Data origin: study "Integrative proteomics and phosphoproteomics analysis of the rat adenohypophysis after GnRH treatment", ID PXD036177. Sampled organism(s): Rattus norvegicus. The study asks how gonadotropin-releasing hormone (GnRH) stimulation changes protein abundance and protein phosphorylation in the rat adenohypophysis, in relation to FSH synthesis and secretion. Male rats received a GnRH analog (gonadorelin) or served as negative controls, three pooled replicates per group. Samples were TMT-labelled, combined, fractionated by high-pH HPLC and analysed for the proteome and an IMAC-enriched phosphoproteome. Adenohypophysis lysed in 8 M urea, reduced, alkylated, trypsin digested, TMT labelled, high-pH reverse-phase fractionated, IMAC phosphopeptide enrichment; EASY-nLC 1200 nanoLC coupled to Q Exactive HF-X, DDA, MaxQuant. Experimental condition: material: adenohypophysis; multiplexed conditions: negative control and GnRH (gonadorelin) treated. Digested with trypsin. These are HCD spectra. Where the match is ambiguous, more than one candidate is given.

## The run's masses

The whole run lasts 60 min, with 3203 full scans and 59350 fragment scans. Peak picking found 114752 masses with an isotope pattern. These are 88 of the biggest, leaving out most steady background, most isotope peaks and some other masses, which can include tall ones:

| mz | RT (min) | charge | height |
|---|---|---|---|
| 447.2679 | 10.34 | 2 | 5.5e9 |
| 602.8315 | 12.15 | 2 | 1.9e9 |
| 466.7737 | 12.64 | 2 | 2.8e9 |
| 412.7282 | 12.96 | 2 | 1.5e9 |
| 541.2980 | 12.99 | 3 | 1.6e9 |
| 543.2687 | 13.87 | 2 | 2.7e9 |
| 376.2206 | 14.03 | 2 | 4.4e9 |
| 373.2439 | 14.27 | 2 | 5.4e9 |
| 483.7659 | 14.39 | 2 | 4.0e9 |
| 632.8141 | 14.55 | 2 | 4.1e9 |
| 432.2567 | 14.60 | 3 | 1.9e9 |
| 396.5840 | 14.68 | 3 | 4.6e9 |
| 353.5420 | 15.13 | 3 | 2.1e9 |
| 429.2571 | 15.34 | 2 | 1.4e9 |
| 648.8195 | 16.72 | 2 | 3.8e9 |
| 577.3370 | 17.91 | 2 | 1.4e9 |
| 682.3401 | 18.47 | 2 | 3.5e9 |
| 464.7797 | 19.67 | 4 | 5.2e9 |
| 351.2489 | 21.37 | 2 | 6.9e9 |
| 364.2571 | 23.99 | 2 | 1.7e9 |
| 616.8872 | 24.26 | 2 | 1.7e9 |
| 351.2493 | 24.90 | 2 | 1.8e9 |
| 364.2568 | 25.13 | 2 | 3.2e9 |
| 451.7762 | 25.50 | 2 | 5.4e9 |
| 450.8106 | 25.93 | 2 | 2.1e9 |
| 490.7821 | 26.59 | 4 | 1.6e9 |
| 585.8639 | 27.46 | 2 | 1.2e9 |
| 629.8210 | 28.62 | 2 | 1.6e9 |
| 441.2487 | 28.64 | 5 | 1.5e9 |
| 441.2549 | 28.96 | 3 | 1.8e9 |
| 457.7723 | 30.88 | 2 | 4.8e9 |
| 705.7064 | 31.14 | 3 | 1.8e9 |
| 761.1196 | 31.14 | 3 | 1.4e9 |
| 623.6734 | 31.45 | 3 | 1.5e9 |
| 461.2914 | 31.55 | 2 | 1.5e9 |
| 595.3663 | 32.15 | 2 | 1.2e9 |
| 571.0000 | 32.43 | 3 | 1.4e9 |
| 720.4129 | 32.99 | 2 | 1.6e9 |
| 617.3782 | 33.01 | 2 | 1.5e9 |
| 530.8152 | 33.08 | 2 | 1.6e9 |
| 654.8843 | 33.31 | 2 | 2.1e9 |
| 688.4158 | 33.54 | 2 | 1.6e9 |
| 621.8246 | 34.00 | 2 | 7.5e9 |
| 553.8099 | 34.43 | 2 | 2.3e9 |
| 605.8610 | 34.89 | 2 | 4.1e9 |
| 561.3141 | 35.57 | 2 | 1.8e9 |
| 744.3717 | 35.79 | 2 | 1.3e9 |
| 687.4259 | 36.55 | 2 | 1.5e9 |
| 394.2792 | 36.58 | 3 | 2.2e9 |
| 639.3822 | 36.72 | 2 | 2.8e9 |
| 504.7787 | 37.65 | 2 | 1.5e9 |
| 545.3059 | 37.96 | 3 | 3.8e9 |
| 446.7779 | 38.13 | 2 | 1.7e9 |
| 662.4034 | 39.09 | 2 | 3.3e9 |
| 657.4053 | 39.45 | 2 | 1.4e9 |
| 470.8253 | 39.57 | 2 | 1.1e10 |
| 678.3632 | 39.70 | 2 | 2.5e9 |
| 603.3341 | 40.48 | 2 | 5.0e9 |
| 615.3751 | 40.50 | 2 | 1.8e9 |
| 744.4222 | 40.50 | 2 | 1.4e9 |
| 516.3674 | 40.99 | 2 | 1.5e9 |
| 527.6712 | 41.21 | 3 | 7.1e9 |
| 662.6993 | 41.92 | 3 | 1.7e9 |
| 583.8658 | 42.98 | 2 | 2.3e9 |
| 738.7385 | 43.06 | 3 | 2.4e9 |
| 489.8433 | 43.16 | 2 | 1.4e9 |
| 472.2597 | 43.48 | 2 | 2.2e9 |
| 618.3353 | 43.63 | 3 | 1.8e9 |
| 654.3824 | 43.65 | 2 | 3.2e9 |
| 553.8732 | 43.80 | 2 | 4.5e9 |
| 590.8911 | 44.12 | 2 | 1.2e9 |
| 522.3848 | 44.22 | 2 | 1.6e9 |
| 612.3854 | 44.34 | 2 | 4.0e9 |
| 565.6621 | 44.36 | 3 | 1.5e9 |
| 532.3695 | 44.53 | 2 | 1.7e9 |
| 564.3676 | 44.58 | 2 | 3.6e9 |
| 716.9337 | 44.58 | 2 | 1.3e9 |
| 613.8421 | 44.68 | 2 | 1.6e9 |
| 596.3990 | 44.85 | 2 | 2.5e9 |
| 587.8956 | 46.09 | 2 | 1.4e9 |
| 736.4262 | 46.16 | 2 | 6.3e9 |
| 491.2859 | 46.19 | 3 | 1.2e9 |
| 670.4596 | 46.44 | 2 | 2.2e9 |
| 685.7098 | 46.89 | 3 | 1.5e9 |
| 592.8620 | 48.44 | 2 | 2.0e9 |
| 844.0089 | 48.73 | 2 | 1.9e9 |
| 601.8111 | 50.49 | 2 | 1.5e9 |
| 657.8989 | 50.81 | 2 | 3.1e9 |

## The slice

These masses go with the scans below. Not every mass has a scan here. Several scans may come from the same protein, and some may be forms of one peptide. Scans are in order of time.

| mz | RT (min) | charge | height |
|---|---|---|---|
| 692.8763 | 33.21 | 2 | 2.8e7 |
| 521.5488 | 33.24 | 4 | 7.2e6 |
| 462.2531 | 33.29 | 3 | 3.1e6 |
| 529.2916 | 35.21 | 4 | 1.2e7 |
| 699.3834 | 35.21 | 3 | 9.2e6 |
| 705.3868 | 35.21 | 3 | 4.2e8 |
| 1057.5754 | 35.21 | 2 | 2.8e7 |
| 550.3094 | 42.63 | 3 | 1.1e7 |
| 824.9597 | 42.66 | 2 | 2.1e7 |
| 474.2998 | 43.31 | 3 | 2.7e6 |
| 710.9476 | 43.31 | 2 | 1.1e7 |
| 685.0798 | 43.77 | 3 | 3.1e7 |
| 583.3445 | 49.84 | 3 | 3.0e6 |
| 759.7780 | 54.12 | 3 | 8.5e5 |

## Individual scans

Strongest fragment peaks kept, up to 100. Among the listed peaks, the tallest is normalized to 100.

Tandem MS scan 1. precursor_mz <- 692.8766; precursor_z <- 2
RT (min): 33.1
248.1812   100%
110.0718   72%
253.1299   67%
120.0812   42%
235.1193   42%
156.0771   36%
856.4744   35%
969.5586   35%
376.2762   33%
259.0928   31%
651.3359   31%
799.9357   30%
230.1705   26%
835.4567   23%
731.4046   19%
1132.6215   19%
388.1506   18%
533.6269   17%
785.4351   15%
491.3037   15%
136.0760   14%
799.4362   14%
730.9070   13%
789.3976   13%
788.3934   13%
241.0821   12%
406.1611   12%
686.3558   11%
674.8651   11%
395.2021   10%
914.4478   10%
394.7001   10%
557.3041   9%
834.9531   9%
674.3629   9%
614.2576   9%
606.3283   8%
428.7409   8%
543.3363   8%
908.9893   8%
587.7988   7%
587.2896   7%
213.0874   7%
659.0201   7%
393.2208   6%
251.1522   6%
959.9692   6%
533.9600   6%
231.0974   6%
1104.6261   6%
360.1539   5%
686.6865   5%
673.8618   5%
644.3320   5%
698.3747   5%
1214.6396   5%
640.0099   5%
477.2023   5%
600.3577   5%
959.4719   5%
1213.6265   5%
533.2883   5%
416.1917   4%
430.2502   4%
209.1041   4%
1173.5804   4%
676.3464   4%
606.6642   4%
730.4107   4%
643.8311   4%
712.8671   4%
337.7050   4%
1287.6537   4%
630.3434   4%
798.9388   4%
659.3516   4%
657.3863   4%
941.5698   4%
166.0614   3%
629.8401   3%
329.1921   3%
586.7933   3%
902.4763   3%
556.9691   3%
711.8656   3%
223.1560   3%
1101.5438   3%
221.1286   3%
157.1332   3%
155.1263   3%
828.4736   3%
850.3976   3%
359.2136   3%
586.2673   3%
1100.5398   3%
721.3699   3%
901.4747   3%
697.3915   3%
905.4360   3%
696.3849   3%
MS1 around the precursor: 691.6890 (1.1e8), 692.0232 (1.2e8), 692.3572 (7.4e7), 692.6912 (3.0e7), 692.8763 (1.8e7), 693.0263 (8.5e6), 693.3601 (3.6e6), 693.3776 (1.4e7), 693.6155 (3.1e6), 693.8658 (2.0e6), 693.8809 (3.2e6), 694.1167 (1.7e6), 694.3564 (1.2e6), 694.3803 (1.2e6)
Explained peaks: 110.0718 = imm H; 136.0760 = imm Y; 156.0771 = y(1); 230.1705 = intact tag; 235.1193 = y(2)-H2O; 253.1299 = y(2); 359.2136 = b(1); 416.1917 = y(3); 430.2502 = b(2); 543.3363 = b(3); 600.3577 = b(4); 785.4351 = b(6); 828.4736 = a(7); 856.4744 = b(7); 941.5698 = a(8); 969.5586 = b(8); 1104.6261 = a(9); 1132.6215 = b(9)
Sequence: [+229.1629]-EALGGQALYPH
Match confidence: very high
Source protein: Heterogeneous nuclear ribonucleoprotein U-like 1 (Hnrnpul1, D4A962)

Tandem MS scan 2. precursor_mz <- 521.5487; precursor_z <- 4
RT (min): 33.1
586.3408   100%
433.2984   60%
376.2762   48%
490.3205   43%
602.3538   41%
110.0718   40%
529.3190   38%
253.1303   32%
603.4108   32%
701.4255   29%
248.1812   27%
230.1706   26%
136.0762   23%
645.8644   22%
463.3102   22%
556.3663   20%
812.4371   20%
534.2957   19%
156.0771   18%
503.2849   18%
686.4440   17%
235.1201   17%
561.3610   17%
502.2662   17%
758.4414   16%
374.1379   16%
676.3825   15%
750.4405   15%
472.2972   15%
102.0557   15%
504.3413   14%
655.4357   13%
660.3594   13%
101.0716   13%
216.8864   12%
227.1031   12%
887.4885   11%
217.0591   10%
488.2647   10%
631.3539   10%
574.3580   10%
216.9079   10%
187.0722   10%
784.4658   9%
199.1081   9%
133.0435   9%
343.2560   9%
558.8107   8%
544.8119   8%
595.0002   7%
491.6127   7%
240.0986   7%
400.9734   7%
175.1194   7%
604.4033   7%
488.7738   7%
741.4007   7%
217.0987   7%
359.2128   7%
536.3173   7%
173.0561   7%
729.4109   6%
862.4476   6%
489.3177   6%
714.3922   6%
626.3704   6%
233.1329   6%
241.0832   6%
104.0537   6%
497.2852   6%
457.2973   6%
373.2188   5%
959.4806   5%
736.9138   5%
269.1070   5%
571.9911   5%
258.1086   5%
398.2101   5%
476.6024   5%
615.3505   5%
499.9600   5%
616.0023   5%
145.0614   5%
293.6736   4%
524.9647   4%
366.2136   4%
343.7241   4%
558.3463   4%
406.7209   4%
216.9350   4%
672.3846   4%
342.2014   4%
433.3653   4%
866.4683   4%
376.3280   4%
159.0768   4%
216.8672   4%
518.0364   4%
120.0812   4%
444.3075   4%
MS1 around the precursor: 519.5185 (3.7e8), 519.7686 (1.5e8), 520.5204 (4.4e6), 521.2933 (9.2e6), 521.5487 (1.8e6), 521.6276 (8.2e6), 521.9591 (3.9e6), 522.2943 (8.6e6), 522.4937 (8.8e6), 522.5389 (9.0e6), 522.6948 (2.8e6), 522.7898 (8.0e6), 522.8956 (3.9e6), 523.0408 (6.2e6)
Explained peaks: 110.0718 = imm H; 136.0762 = imm Y; 230.1706 = intact tag; 343.2560 = b(1); 376.2762 = y(1); 457.2973 = b(2); 463.3102 = y(2); 502.2662 = b(7)++; 558.3463 = b(3); 558.8107 = b(8)++; 615.3505 = b(9)++; 626.3704 = y(3); 672.3846 = b(4); 729.4109 = b(11)++; 741.4007 = y(4); 862.4476 = y(13)-NH3++; 866.4683 = b(6)
Sequence: [+229.1629]-LNTNHGHILLDYSK[+229.1629]
Match confidence: very high
Source protein: Glucose-6-phosphate isomerase (Gpi, Q6P6V0)

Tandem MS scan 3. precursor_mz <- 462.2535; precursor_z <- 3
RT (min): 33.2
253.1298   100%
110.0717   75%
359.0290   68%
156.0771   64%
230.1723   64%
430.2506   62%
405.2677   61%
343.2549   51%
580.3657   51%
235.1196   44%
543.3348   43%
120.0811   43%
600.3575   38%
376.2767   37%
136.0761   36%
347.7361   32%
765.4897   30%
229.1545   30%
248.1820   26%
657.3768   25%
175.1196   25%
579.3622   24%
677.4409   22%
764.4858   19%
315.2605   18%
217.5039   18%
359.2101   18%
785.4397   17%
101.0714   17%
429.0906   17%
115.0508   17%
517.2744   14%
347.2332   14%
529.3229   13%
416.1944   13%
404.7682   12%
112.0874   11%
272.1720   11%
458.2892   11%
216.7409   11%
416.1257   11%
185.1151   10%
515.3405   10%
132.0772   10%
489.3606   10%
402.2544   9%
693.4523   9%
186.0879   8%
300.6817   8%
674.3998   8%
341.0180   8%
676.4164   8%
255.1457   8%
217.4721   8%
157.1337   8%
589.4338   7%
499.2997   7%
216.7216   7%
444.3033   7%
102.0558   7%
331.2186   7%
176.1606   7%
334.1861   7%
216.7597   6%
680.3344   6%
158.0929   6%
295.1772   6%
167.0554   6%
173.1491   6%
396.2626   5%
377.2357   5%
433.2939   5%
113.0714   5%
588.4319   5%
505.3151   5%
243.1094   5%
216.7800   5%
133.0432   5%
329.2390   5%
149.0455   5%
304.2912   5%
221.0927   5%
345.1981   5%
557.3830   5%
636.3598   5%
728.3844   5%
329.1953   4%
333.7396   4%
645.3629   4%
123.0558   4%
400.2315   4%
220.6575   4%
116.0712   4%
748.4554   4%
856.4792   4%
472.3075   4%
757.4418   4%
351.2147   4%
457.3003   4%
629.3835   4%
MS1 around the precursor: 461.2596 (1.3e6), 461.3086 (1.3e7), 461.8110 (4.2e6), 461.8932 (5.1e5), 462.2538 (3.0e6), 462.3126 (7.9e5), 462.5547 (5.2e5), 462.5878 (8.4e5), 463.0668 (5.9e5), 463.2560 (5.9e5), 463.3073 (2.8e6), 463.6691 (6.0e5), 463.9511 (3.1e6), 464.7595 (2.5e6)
Same neutral mass as scan 1, at another charge and at about the same time. Recurring here: scan 1's b(2), b(3), b(4), b(6), b(7), y(1), y(2) and y(3).
Explained peaks: 101.0714 = imm Q; 102.0558 = imm E; 110.0717 = imm H; 136.0761 = imm Y; 156.0771 = y(1); 230.1723 = intact tag; 235.1196 = y(2)-H2O; 243.1094 = internal-GGQ; 253.1298 = y(2); 331.2186 = a(1); 359.2101 = b(1); 402.2544 = a(2); 416.1944 = y(3); 430.2506 = b(2); 515.3405 = a(3); 543.3348 = b(3); 600.3575 = b(4); 629.3835 = a(5); 657.3768 = b(5); 757.4418 = a(6); 785.4397 = b(6); 856.4792 = b(7)
Sequence: [+229.1629]-EALGGQALYPH
Match confidence: very high
Source protein: Heterogeneous nuclear ribonucleoprotein U-like 1 (Hnrnpul1, D4A962)

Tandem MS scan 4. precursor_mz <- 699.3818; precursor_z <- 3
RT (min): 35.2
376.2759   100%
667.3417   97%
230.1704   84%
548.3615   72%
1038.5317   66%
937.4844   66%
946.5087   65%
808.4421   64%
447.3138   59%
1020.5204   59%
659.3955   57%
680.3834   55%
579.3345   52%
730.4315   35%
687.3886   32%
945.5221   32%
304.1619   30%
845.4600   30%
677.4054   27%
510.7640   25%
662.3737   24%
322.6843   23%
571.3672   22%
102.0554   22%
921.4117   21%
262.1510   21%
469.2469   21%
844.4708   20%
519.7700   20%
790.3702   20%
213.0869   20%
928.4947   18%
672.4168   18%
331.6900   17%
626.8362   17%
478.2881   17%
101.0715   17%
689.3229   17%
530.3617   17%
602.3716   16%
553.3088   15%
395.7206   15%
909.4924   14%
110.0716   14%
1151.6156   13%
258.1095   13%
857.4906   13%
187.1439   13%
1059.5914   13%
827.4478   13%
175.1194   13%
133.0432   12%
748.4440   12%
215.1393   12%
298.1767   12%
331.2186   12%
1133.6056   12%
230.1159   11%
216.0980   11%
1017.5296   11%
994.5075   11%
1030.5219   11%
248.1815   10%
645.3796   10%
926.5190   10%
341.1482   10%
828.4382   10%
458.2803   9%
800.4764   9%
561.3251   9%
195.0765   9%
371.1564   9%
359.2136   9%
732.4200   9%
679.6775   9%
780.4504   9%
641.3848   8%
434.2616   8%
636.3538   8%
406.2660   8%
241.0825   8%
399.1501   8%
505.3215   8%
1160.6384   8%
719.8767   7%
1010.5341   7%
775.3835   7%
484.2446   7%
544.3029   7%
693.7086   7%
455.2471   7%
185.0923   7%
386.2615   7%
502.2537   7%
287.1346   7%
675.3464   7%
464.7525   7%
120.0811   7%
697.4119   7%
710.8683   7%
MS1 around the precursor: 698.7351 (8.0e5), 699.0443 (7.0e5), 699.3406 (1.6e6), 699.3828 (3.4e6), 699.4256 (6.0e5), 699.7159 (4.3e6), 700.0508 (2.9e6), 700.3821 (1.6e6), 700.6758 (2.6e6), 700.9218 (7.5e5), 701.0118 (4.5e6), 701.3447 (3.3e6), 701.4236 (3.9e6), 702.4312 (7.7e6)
Explained peaks: no ion series assigned
Sequence: unknown

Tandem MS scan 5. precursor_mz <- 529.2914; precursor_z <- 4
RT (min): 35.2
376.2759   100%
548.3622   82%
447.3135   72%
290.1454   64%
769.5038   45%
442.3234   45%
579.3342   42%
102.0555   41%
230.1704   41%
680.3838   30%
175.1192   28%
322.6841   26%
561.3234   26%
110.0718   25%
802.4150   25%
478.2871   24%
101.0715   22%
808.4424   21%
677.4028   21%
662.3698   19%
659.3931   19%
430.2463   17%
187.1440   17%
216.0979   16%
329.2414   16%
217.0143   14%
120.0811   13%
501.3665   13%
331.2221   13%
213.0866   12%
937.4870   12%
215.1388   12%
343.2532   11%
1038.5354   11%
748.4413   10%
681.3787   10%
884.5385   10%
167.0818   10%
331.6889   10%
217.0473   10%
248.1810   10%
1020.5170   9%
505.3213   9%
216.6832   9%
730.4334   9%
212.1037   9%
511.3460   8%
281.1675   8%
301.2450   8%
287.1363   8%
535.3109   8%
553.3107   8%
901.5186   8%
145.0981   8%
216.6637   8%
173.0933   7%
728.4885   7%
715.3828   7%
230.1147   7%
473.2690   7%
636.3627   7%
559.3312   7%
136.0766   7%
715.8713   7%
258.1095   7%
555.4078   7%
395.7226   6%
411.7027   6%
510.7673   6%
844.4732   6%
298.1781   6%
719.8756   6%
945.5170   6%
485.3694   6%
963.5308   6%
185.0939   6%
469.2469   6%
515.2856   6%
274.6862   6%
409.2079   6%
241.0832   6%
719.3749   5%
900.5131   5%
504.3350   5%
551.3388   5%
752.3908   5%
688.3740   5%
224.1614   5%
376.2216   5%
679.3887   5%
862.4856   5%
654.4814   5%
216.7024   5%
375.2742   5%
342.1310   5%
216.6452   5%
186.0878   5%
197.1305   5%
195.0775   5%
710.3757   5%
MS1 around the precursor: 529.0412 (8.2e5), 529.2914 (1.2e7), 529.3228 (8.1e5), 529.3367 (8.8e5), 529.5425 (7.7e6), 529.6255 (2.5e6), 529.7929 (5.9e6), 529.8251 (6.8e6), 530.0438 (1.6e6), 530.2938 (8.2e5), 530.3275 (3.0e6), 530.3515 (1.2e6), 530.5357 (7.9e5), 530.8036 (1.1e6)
Explained peaks: 101.0715 = imm Q; 102.0555 = imm E; 120.0811 = imm F; 145.0981 = internal-TA-CO; 173.0933 = internal-TA; 186.0878 = internal-NA; 187.1440 = internal-TI-CO; 197.1305 = internal-TI-H2O; 212.1037 = internal-TQ-H2O; 215.1388 = internal-TI; 216.0979 = internal-TN; 224.1614 = y(2)++; 230.1147 = internal-TQ; 230.1704 = intact tag; 258.1095 = internal-QE; 274.6862 = y(3)++; 287.1363 = internal-TNA; 331.2221 = b(1); 376.2759 = y(1); 447.3135 = y(2); 473.2690 = y(7)-H2O++; 478.2871 = b(2); 548.3622 = y(3); 551.3388 = a(3); 561.3234 = b(3)-H2O; 579.3342 = b(3); 659.3931 = y(4)-H2O; 662.3698 = b(4)-H2O; 677.4028 = y(4); 680.3838 = b(4); 730.4334 = y(5)-H2O; 748.4413 = y(5); 808.4424 = b(5); 844.4732 = y(6)-H2O; 862.4856 = y(6); 937.4870 = b(6); 945.5170 = y(7)-H2O; 963.5308 = y(7); 1020.5170 = b(7)-H2O; 1038.5354 = b(7)
Sequence: [+229.1629]-TFTTQETITNAETAK[+229.1629]
Match confidence: very high
Source protein: Glucose-6-phosphate isomerase (Gpi, Q6P6V0)

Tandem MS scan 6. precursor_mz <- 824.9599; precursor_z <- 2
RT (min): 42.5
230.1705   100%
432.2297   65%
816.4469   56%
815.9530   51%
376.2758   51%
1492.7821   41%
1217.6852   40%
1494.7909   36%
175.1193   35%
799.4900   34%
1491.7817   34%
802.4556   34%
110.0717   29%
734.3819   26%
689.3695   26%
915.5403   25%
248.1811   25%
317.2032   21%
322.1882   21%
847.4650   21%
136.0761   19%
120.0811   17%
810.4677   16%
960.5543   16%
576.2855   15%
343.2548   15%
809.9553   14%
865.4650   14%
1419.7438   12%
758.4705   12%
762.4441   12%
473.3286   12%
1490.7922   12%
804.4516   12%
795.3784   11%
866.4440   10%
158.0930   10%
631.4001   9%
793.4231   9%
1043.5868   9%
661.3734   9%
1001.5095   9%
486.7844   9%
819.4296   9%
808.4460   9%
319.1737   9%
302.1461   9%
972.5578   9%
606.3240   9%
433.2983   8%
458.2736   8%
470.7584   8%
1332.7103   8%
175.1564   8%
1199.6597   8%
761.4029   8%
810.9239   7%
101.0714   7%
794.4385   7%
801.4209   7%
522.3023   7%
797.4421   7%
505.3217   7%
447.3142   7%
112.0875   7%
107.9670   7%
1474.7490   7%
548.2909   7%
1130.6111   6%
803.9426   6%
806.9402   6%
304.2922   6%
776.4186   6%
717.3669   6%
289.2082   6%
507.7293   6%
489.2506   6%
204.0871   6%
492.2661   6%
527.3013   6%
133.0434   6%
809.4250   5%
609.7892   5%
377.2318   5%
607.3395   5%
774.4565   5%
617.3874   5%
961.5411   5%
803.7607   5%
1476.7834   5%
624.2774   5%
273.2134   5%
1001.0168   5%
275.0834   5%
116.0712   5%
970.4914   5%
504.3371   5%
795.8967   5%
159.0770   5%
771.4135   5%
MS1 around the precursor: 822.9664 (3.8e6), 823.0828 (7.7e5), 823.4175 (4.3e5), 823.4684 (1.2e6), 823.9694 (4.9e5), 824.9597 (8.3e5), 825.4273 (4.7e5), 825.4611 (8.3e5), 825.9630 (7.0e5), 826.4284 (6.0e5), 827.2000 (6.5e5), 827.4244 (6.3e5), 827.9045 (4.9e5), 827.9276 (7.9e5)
Explained peaks: 112.0875 = imm R-NH3; 158.0930 = y(1)-NH3; 175.1193 = y(1); 230.1705 = intact tag; 289.2082 = a(1); 302.1461 = y(3)-NH3; 317.2032 = b(1); 319.1737 = y(3); 432.2297 = b(2); 489.2506 = b(3); 548.2909 = a(4); 576.2855 = b(4); 606.3240 = y(6); 661.3734 = a(5); 689.3695 = b(5); 734.3819 = y(8); 774.4565 = a(6); 802.4556 = b(6); 815.9530 = prec-H2O++; 816.4469 = prec-NH3++; 847.4650 = y(9); 915.5403 = b(7); 960.5543 = y(10); 972.5578 = b(8); 1043.5868 = b(9); 1130.6111 = b(10); 1199.6597 = b(11)-H2O; 1217.6852 = y(13); 1332.7103 = y(14)
Sequence: [+229.1629]-SDGSLLLGASSLSGR
Match confidence: very high
Source protein: Methylosome protein WDR77 (Wdr77, Q4QR85)

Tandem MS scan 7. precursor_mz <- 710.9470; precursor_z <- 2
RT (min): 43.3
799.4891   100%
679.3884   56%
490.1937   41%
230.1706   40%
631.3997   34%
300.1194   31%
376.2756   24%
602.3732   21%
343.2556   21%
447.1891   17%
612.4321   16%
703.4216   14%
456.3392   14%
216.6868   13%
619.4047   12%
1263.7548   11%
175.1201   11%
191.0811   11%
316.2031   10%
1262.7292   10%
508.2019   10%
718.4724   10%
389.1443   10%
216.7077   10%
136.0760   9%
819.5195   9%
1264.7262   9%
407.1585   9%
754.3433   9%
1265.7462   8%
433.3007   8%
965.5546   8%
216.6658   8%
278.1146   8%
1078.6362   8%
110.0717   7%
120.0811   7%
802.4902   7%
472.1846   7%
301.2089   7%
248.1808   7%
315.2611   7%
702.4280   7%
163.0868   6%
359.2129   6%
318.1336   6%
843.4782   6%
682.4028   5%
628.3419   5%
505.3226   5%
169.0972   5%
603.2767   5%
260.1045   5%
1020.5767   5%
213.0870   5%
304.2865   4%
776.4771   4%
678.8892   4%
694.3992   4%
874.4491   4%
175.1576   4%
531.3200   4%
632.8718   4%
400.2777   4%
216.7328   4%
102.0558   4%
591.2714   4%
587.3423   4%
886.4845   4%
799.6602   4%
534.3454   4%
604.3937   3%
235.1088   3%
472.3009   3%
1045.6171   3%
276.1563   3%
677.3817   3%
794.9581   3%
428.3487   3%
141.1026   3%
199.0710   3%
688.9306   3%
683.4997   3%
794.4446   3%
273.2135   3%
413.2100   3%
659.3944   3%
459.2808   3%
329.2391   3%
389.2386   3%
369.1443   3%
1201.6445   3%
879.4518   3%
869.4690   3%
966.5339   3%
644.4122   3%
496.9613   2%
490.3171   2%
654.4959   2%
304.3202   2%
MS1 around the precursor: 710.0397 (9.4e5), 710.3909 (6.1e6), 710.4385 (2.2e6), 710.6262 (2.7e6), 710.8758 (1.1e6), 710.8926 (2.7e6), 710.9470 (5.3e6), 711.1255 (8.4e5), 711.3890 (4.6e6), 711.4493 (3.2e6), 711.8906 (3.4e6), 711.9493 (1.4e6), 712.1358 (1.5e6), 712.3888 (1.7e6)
Explained peaks: 102.0558 = imm E; 136.0760 = imm Y; 230.1706 = intact tag; 315.2611 = a(1); 343.2556 = b(1); 376.2756 = y(1); 428.3487 = a(2); 456.3392 = b(2); 505.3226 = y(2); 602.3732 = y(3); 619.4047 = b(3); 702.4280 = prec-NH3++; 703.4216 = y(4); 718.4724 = b(4); 802.4902 = y(5); 819.5195 = b(5); 965.5546 = y(6); 1045.6171 = b(7); 1078.6362 = y(7)
Sequence: [+229.1629]-LIYVTPEK[+229.1629]
Match confidence: high
Also possible: [+229.1629]-LLYVTPEK[+229.1629] (very low)
Leucine and isoleucine cannot be told apart here.
Source protein: ATP-dependent DNA helicase Q1 (Recql, Q6AYJ1)

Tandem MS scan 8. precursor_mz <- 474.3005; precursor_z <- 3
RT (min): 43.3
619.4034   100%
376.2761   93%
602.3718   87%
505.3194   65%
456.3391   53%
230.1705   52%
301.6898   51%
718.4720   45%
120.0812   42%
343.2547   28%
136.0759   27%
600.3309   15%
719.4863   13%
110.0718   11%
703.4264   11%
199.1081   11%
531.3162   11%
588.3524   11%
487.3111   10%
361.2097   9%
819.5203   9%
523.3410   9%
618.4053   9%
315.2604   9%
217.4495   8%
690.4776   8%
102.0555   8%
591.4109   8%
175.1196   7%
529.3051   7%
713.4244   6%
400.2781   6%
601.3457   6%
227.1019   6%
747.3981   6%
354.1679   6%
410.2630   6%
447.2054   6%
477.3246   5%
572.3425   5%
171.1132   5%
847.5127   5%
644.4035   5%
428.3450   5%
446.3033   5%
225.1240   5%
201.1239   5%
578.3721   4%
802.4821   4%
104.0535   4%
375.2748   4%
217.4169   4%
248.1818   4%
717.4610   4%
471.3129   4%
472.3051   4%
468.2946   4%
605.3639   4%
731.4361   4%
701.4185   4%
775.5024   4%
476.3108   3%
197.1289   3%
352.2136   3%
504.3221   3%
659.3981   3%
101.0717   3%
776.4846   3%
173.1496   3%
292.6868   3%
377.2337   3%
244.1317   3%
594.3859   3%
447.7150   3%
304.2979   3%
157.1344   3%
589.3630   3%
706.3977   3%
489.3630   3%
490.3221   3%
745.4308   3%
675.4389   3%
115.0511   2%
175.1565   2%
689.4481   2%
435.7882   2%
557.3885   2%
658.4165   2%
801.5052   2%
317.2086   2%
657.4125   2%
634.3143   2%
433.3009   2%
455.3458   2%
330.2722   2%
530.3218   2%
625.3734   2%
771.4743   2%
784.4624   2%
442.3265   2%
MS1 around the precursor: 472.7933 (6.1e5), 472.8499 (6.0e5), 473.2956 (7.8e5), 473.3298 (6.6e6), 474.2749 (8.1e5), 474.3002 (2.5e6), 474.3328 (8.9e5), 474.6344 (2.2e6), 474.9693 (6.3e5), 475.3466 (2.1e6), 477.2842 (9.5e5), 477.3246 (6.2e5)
Same neutral mass as scan 7, at another charge and at about the same time. Shared peaks include scan 7's b(3), b(4), b(5), y(1), y(2), y(3), y(4) and y(5).
Explained peaks: 102.0555 = imm E; 136.0759 = imm Y; 171.1132 = internal-TP-CO; 199.1081 = internal-TP; 201.1239 = internal-VT; 227.1019 = internal-PE; 230.1705 = intact tag; 292.6868 = y(3)-H2O++; 301.6898 = y(3)++; 315.2604 = a(1); 343.2547 = b(1); 352.2136 = y(4)++; 376.2761 = y(1); 428.3450 = a(2); 456.3391 = b(2); 468.2946 = prec-H2O+++; 487.3111 = y(2)-H2O; 505.3194 = y(2); 591.4109 = a(3); 602.3718 = y(3); 619.4034 = b(3); 690.4776 = a(4); 703.4264 = y(4); 718.4720 = b(4); 801.5052 = b(5)-H2O; 802.4821 = y(5); 819.5203 = b(5)
Sequence: [+229.1629]-LIYVTPEK[+229.1629]
Match confidence: high
Also possible: [+229.1629]-LLYVTPEK[+229.1629] (very low)
Leucine and isoleucine cannot be told apart here.
Source protein: ATP-dependent DNA helicase Q1 (Recql, Q6AYJ1)

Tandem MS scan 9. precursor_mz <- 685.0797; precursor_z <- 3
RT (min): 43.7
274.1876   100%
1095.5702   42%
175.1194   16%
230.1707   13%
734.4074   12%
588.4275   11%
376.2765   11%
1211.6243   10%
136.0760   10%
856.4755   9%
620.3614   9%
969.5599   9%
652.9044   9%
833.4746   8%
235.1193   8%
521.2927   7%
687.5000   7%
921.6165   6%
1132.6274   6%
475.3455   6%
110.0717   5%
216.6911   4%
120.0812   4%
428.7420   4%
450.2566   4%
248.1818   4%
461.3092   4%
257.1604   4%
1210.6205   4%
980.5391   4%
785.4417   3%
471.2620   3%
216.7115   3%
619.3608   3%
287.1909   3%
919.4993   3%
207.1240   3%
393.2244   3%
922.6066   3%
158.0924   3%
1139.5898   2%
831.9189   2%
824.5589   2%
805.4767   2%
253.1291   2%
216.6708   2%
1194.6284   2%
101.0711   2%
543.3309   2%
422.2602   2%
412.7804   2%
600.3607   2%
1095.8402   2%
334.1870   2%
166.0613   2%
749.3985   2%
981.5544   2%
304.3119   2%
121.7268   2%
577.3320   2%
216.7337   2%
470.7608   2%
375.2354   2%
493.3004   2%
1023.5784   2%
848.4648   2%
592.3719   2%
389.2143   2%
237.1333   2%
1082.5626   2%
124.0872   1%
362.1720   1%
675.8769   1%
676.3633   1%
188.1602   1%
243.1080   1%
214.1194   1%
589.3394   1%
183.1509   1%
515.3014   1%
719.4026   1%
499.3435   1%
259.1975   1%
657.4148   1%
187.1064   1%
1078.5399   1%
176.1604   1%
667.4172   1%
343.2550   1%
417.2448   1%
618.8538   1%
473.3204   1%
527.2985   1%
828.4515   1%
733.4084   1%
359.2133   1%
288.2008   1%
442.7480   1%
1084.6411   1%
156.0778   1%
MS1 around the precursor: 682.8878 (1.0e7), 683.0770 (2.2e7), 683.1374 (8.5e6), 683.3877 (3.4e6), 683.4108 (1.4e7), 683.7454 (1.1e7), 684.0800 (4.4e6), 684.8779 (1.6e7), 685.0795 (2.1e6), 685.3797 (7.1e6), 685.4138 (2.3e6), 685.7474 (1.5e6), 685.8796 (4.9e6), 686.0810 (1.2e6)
Compared with scan 3, the neutral mass is about 668.48 Da heavier. Shared peaks include that scan's b(1), b(3), b(4), b(6) and b(7). Shifted by that mass: scan 3's y(1) to 824.5589 (y(5) here), y(2) to 921.6165 (y(6) here).
Explained peaks: 101.0711 = imm Q; 110.0717 = imm H; 136.0760 = imm Y; 230.1707 = intact tag; 243.1080 = internal-GGQ; 334.1870 = internal-PHV; 359.2133 = b(1); 376.2765 = y(1); 412.7804 = y(5)++; 461.3092 = y(6)++; 475.3455 = y(2); 543.3309 = b(3); 588.4275 = y(3); 600.3607 = b(4); 687.5000 = y(4); 733.4084 = b(12)++; 785.4417 = b(6); 824.5589 = y(5); 856.4755 = b(7); 921.6165 = y(6); 969.5599 = b(8); 1132.6274 = b(9)
Sequence: [+229.1629]-EALGGQALYPHVLVK[+229.1629]
Match confidence: very high
Source protein: Heterogeneous nuclear ribonucleoprotein U-like 1 (Hnrnpul1, D4A962)

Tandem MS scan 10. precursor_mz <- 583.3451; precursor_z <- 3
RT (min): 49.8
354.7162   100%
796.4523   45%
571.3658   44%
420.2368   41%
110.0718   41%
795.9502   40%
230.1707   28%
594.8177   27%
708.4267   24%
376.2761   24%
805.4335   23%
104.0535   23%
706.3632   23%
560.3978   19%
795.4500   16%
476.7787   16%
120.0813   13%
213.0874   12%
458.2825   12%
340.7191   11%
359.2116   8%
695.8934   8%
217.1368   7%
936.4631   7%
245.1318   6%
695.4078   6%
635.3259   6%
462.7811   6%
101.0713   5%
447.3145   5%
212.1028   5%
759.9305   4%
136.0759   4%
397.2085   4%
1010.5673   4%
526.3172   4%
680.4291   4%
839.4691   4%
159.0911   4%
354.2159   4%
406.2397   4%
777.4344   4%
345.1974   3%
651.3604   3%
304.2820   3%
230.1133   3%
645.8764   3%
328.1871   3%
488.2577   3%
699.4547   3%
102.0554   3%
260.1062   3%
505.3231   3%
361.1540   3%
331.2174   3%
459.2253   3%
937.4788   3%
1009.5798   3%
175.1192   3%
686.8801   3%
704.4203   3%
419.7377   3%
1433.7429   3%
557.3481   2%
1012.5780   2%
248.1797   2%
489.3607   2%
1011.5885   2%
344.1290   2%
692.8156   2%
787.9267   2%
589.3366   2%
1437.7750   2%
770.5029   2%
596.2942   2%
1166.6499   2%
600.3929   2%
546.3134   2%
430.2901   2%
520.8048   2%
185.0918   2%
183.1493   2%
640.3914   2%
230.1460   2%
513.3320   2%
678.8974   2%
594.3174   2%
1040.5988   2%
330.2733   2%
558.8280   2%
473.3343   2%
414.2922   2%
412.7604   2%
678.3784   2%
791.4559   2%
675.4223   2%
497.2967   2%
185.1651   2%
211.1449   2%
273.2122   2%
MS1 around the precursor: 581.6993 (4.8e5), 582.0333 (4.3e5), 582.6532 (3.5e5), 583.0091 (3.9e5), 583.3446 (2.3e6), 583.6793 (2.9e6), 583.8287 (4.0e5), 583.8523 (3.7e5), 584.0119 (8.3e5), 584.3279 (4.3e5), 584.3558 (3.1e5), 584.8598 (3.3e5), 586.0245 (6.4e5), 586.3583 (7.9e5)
Explained peaks: 102.0554 = imm E; 104.0535 = imm M; 110.0718 = imm H; 217.1368 = internal-ML-CO; 230.1707 = intact tag; 245.1318 = internal-ML; 331.2174 = a(1); 354.7162 = b(4)++; 359.2116 = b(1); 376.2761 = y(1); 420.2368 = b(5)++; 430.2901 = a(2); 447.3145 = y(2); 458.2825 = b(2); 476.7787 = b(6)++; 520.8048 = y(7)++; 526.3172 = b(7)++; 560.3978 = y(3); 571.3658 = b(3); 589.3366 = y(8)++; 594.8177 = b(8)++; 645.8764 = y(9)++; 651.3604 = b(9)++; 680.4291 = a(4); 686.8801 = b(10)++; 695.4078 = y(10)++; 708.4267 = b(4); 839.4691 = b(5); 1040.5988 = y(7)
Sequence: [+229.1629]-EVLHMLVDLAK[+229.1629] with a sodium ion in place of a proton (+21.982 Da); the site is not settled
Match confidence: high
Source protein: Glucose-6-phosphate isomerase (Gpi, Q6P6V0)

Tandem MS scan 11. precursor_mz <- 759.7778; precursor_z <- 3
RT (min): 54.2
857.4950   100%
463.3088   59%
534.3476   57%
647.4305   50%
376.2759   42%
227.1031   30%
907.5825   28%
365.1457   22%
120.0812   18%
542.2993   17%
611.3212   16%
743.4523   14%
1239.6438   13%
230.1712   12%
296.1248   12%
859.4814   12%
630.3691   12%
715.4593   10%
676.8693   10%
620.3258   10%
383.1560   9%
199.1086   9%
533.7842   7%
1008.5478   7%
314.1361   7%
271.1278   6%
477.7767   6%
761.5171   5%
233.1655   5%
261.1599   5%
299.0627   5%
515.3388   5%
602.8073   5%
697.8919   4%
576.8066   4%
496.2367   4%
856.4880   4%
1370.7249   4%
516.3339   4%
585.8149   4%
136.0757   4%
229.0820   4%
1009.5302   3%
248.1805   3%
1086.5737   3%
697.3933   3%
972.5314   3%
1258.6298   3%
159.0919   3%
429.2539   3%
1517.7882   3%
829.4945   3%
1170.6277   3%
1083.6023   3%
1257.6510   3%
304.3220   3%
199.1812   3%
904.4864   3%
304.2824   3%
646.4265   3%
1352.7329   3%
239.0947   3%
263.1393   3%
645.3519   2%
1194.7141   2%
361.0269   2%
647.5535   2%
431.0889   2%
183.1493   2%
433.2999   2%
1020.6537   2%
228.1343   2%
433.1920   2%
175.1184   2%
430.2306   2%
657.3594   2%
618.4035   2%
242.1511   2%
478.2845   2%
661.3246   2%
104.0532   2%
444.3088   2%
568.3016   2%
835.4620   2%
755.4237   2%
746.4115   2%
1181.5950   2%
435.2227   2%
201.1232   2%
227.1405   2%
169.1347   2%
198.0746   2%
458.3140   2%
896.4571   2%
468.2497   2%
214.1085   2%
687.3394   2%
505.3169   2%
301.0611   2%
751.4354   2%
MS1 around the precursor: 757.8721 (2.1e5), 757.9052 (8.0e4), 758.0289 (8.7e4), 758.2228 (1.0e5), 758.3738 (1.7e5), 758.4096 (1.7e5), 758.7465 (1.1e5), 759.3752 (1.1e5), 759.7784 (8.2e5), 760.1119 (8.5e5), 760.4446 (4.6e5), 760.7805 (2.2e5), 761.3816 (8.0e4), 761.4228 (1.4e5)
Explained peaks: 120.0812 = imm F; 199.1086 = internal-PE-CO; 201.1232 = internal-SL; 227.1031 = internal-PE; 228.1343 = internal-LN; 230.1712 = intact tag; 233.1655 = internal-LF-CO; 261.1599 = internal-LF; 296.1248 = internal-PES-H2O; 314.1361 = internal-PES; 376.2759 = y(1); 435.2227 = internal-SSLF; 444.3088 = b(2); 463.3088 = y(2); 515.3388 = b(3); 516.3339 = y(3)-H2O; 534.3476 = y(3); 630.3691 = b(4); 647.4305 = y(4); 661.3246 = internal-PESSLF; 715.4593 = a(5); 743.4523 = b(5); 829.4945 = a(6); 857.4950 = b(6); 907.5825 = y(6); 1020.6537 = y(7); 1083.6023 = b(8); 1170.6277 = b(9); 1194.7141 = y(9); 1239.6438 = b(10)-H2O; 1257.6510 = b(10); 1352.7329 = b(11)-H2O; 1370.7249 = b(11); 1517.7882 = b(12)
Sequence: [+229.1629]-TLAN[+0.9840]LNPESSLFIIASK[+229.1629]
Match confidence: very high
Source protein: Glucose-6-phosphate isomerase (Gpi, Q6P6V0)

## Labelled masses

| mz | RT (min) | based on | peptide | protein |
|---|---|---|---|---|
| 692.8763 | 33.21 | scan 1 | [+229.1629]-EALGGQALYPH | Hnrnpul1 |
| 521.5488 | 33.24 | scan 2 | [+229.1629]-LNTNHGHILLDYSK[+229.1629] | Gpi |
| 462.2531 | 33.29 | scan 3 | [+229.1629]-EALGGQALYPH | Hnrnpul1 |
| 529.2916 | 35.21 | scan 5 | [+229.1629]-TFTTQETITNAETAK[+229.1629] | Gpi |
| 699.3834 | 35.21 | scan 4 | unassigned | - |
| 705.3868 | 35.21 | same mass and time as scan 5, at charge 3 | [+229.1629]-TFTTQETITNAETAK[+229.1629] | Gpi |
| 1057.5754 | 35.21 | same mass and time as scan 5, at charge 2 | [+229.1629]-TFTTQETITNAETAK[+229.1629] | Gpi |
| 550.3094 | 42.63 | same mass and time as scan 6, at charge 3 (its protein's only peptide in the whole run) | [+229.1629]-SDGSLLLGASSLSGR | Wdr77 (rests on one peptide) |
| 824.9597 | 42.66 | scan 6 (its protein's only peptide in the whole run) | [+229.1629]-SDGSLLLGASSLSGR | Wdr77 (rests on one peptide) |
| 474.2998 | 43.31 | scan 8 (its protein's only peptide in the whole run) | [+229.1629]-LIYVTPEK[+229.1629] | Recql (rests on one peptide) |
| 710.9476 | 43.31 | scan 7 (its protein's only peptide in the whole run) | [+229.1629]-LIYVTPEK[+229.1629] | Recql (rests on one peptide) |
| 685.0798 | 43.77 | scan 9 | [+229.1629]-EALGGQALYPHVLVK[+229.1629] | Hnrnpul1 |
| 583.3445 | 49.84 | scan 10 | [+229.1629]-EVLHMLVDLAK[+229.1629] with a sodium ion in place of a proton (+21.982 Da) (unlocalised) | Gpi |
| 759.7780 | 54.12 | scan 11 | [+229.1629]-TLAN[+0.9840]LNPESSLFIIASK[+229.1629] | Gpi |

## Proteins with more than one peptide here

- Scans 1, 3 and 9: 2 peptides of Heterogeneous nuclear ribonucleoprotein U-like 1 (Hnrnpul1, D4A962). These scans cover residues 363-377 of its 860 residues.
- Scans 2, 5, 10 and 11: 4 peptides of Glucose-6-phosphate isomerase (Gpi, Q6P6V0). These scans cover residues 44-57, 63-73 and 195-226 of its 558 residues.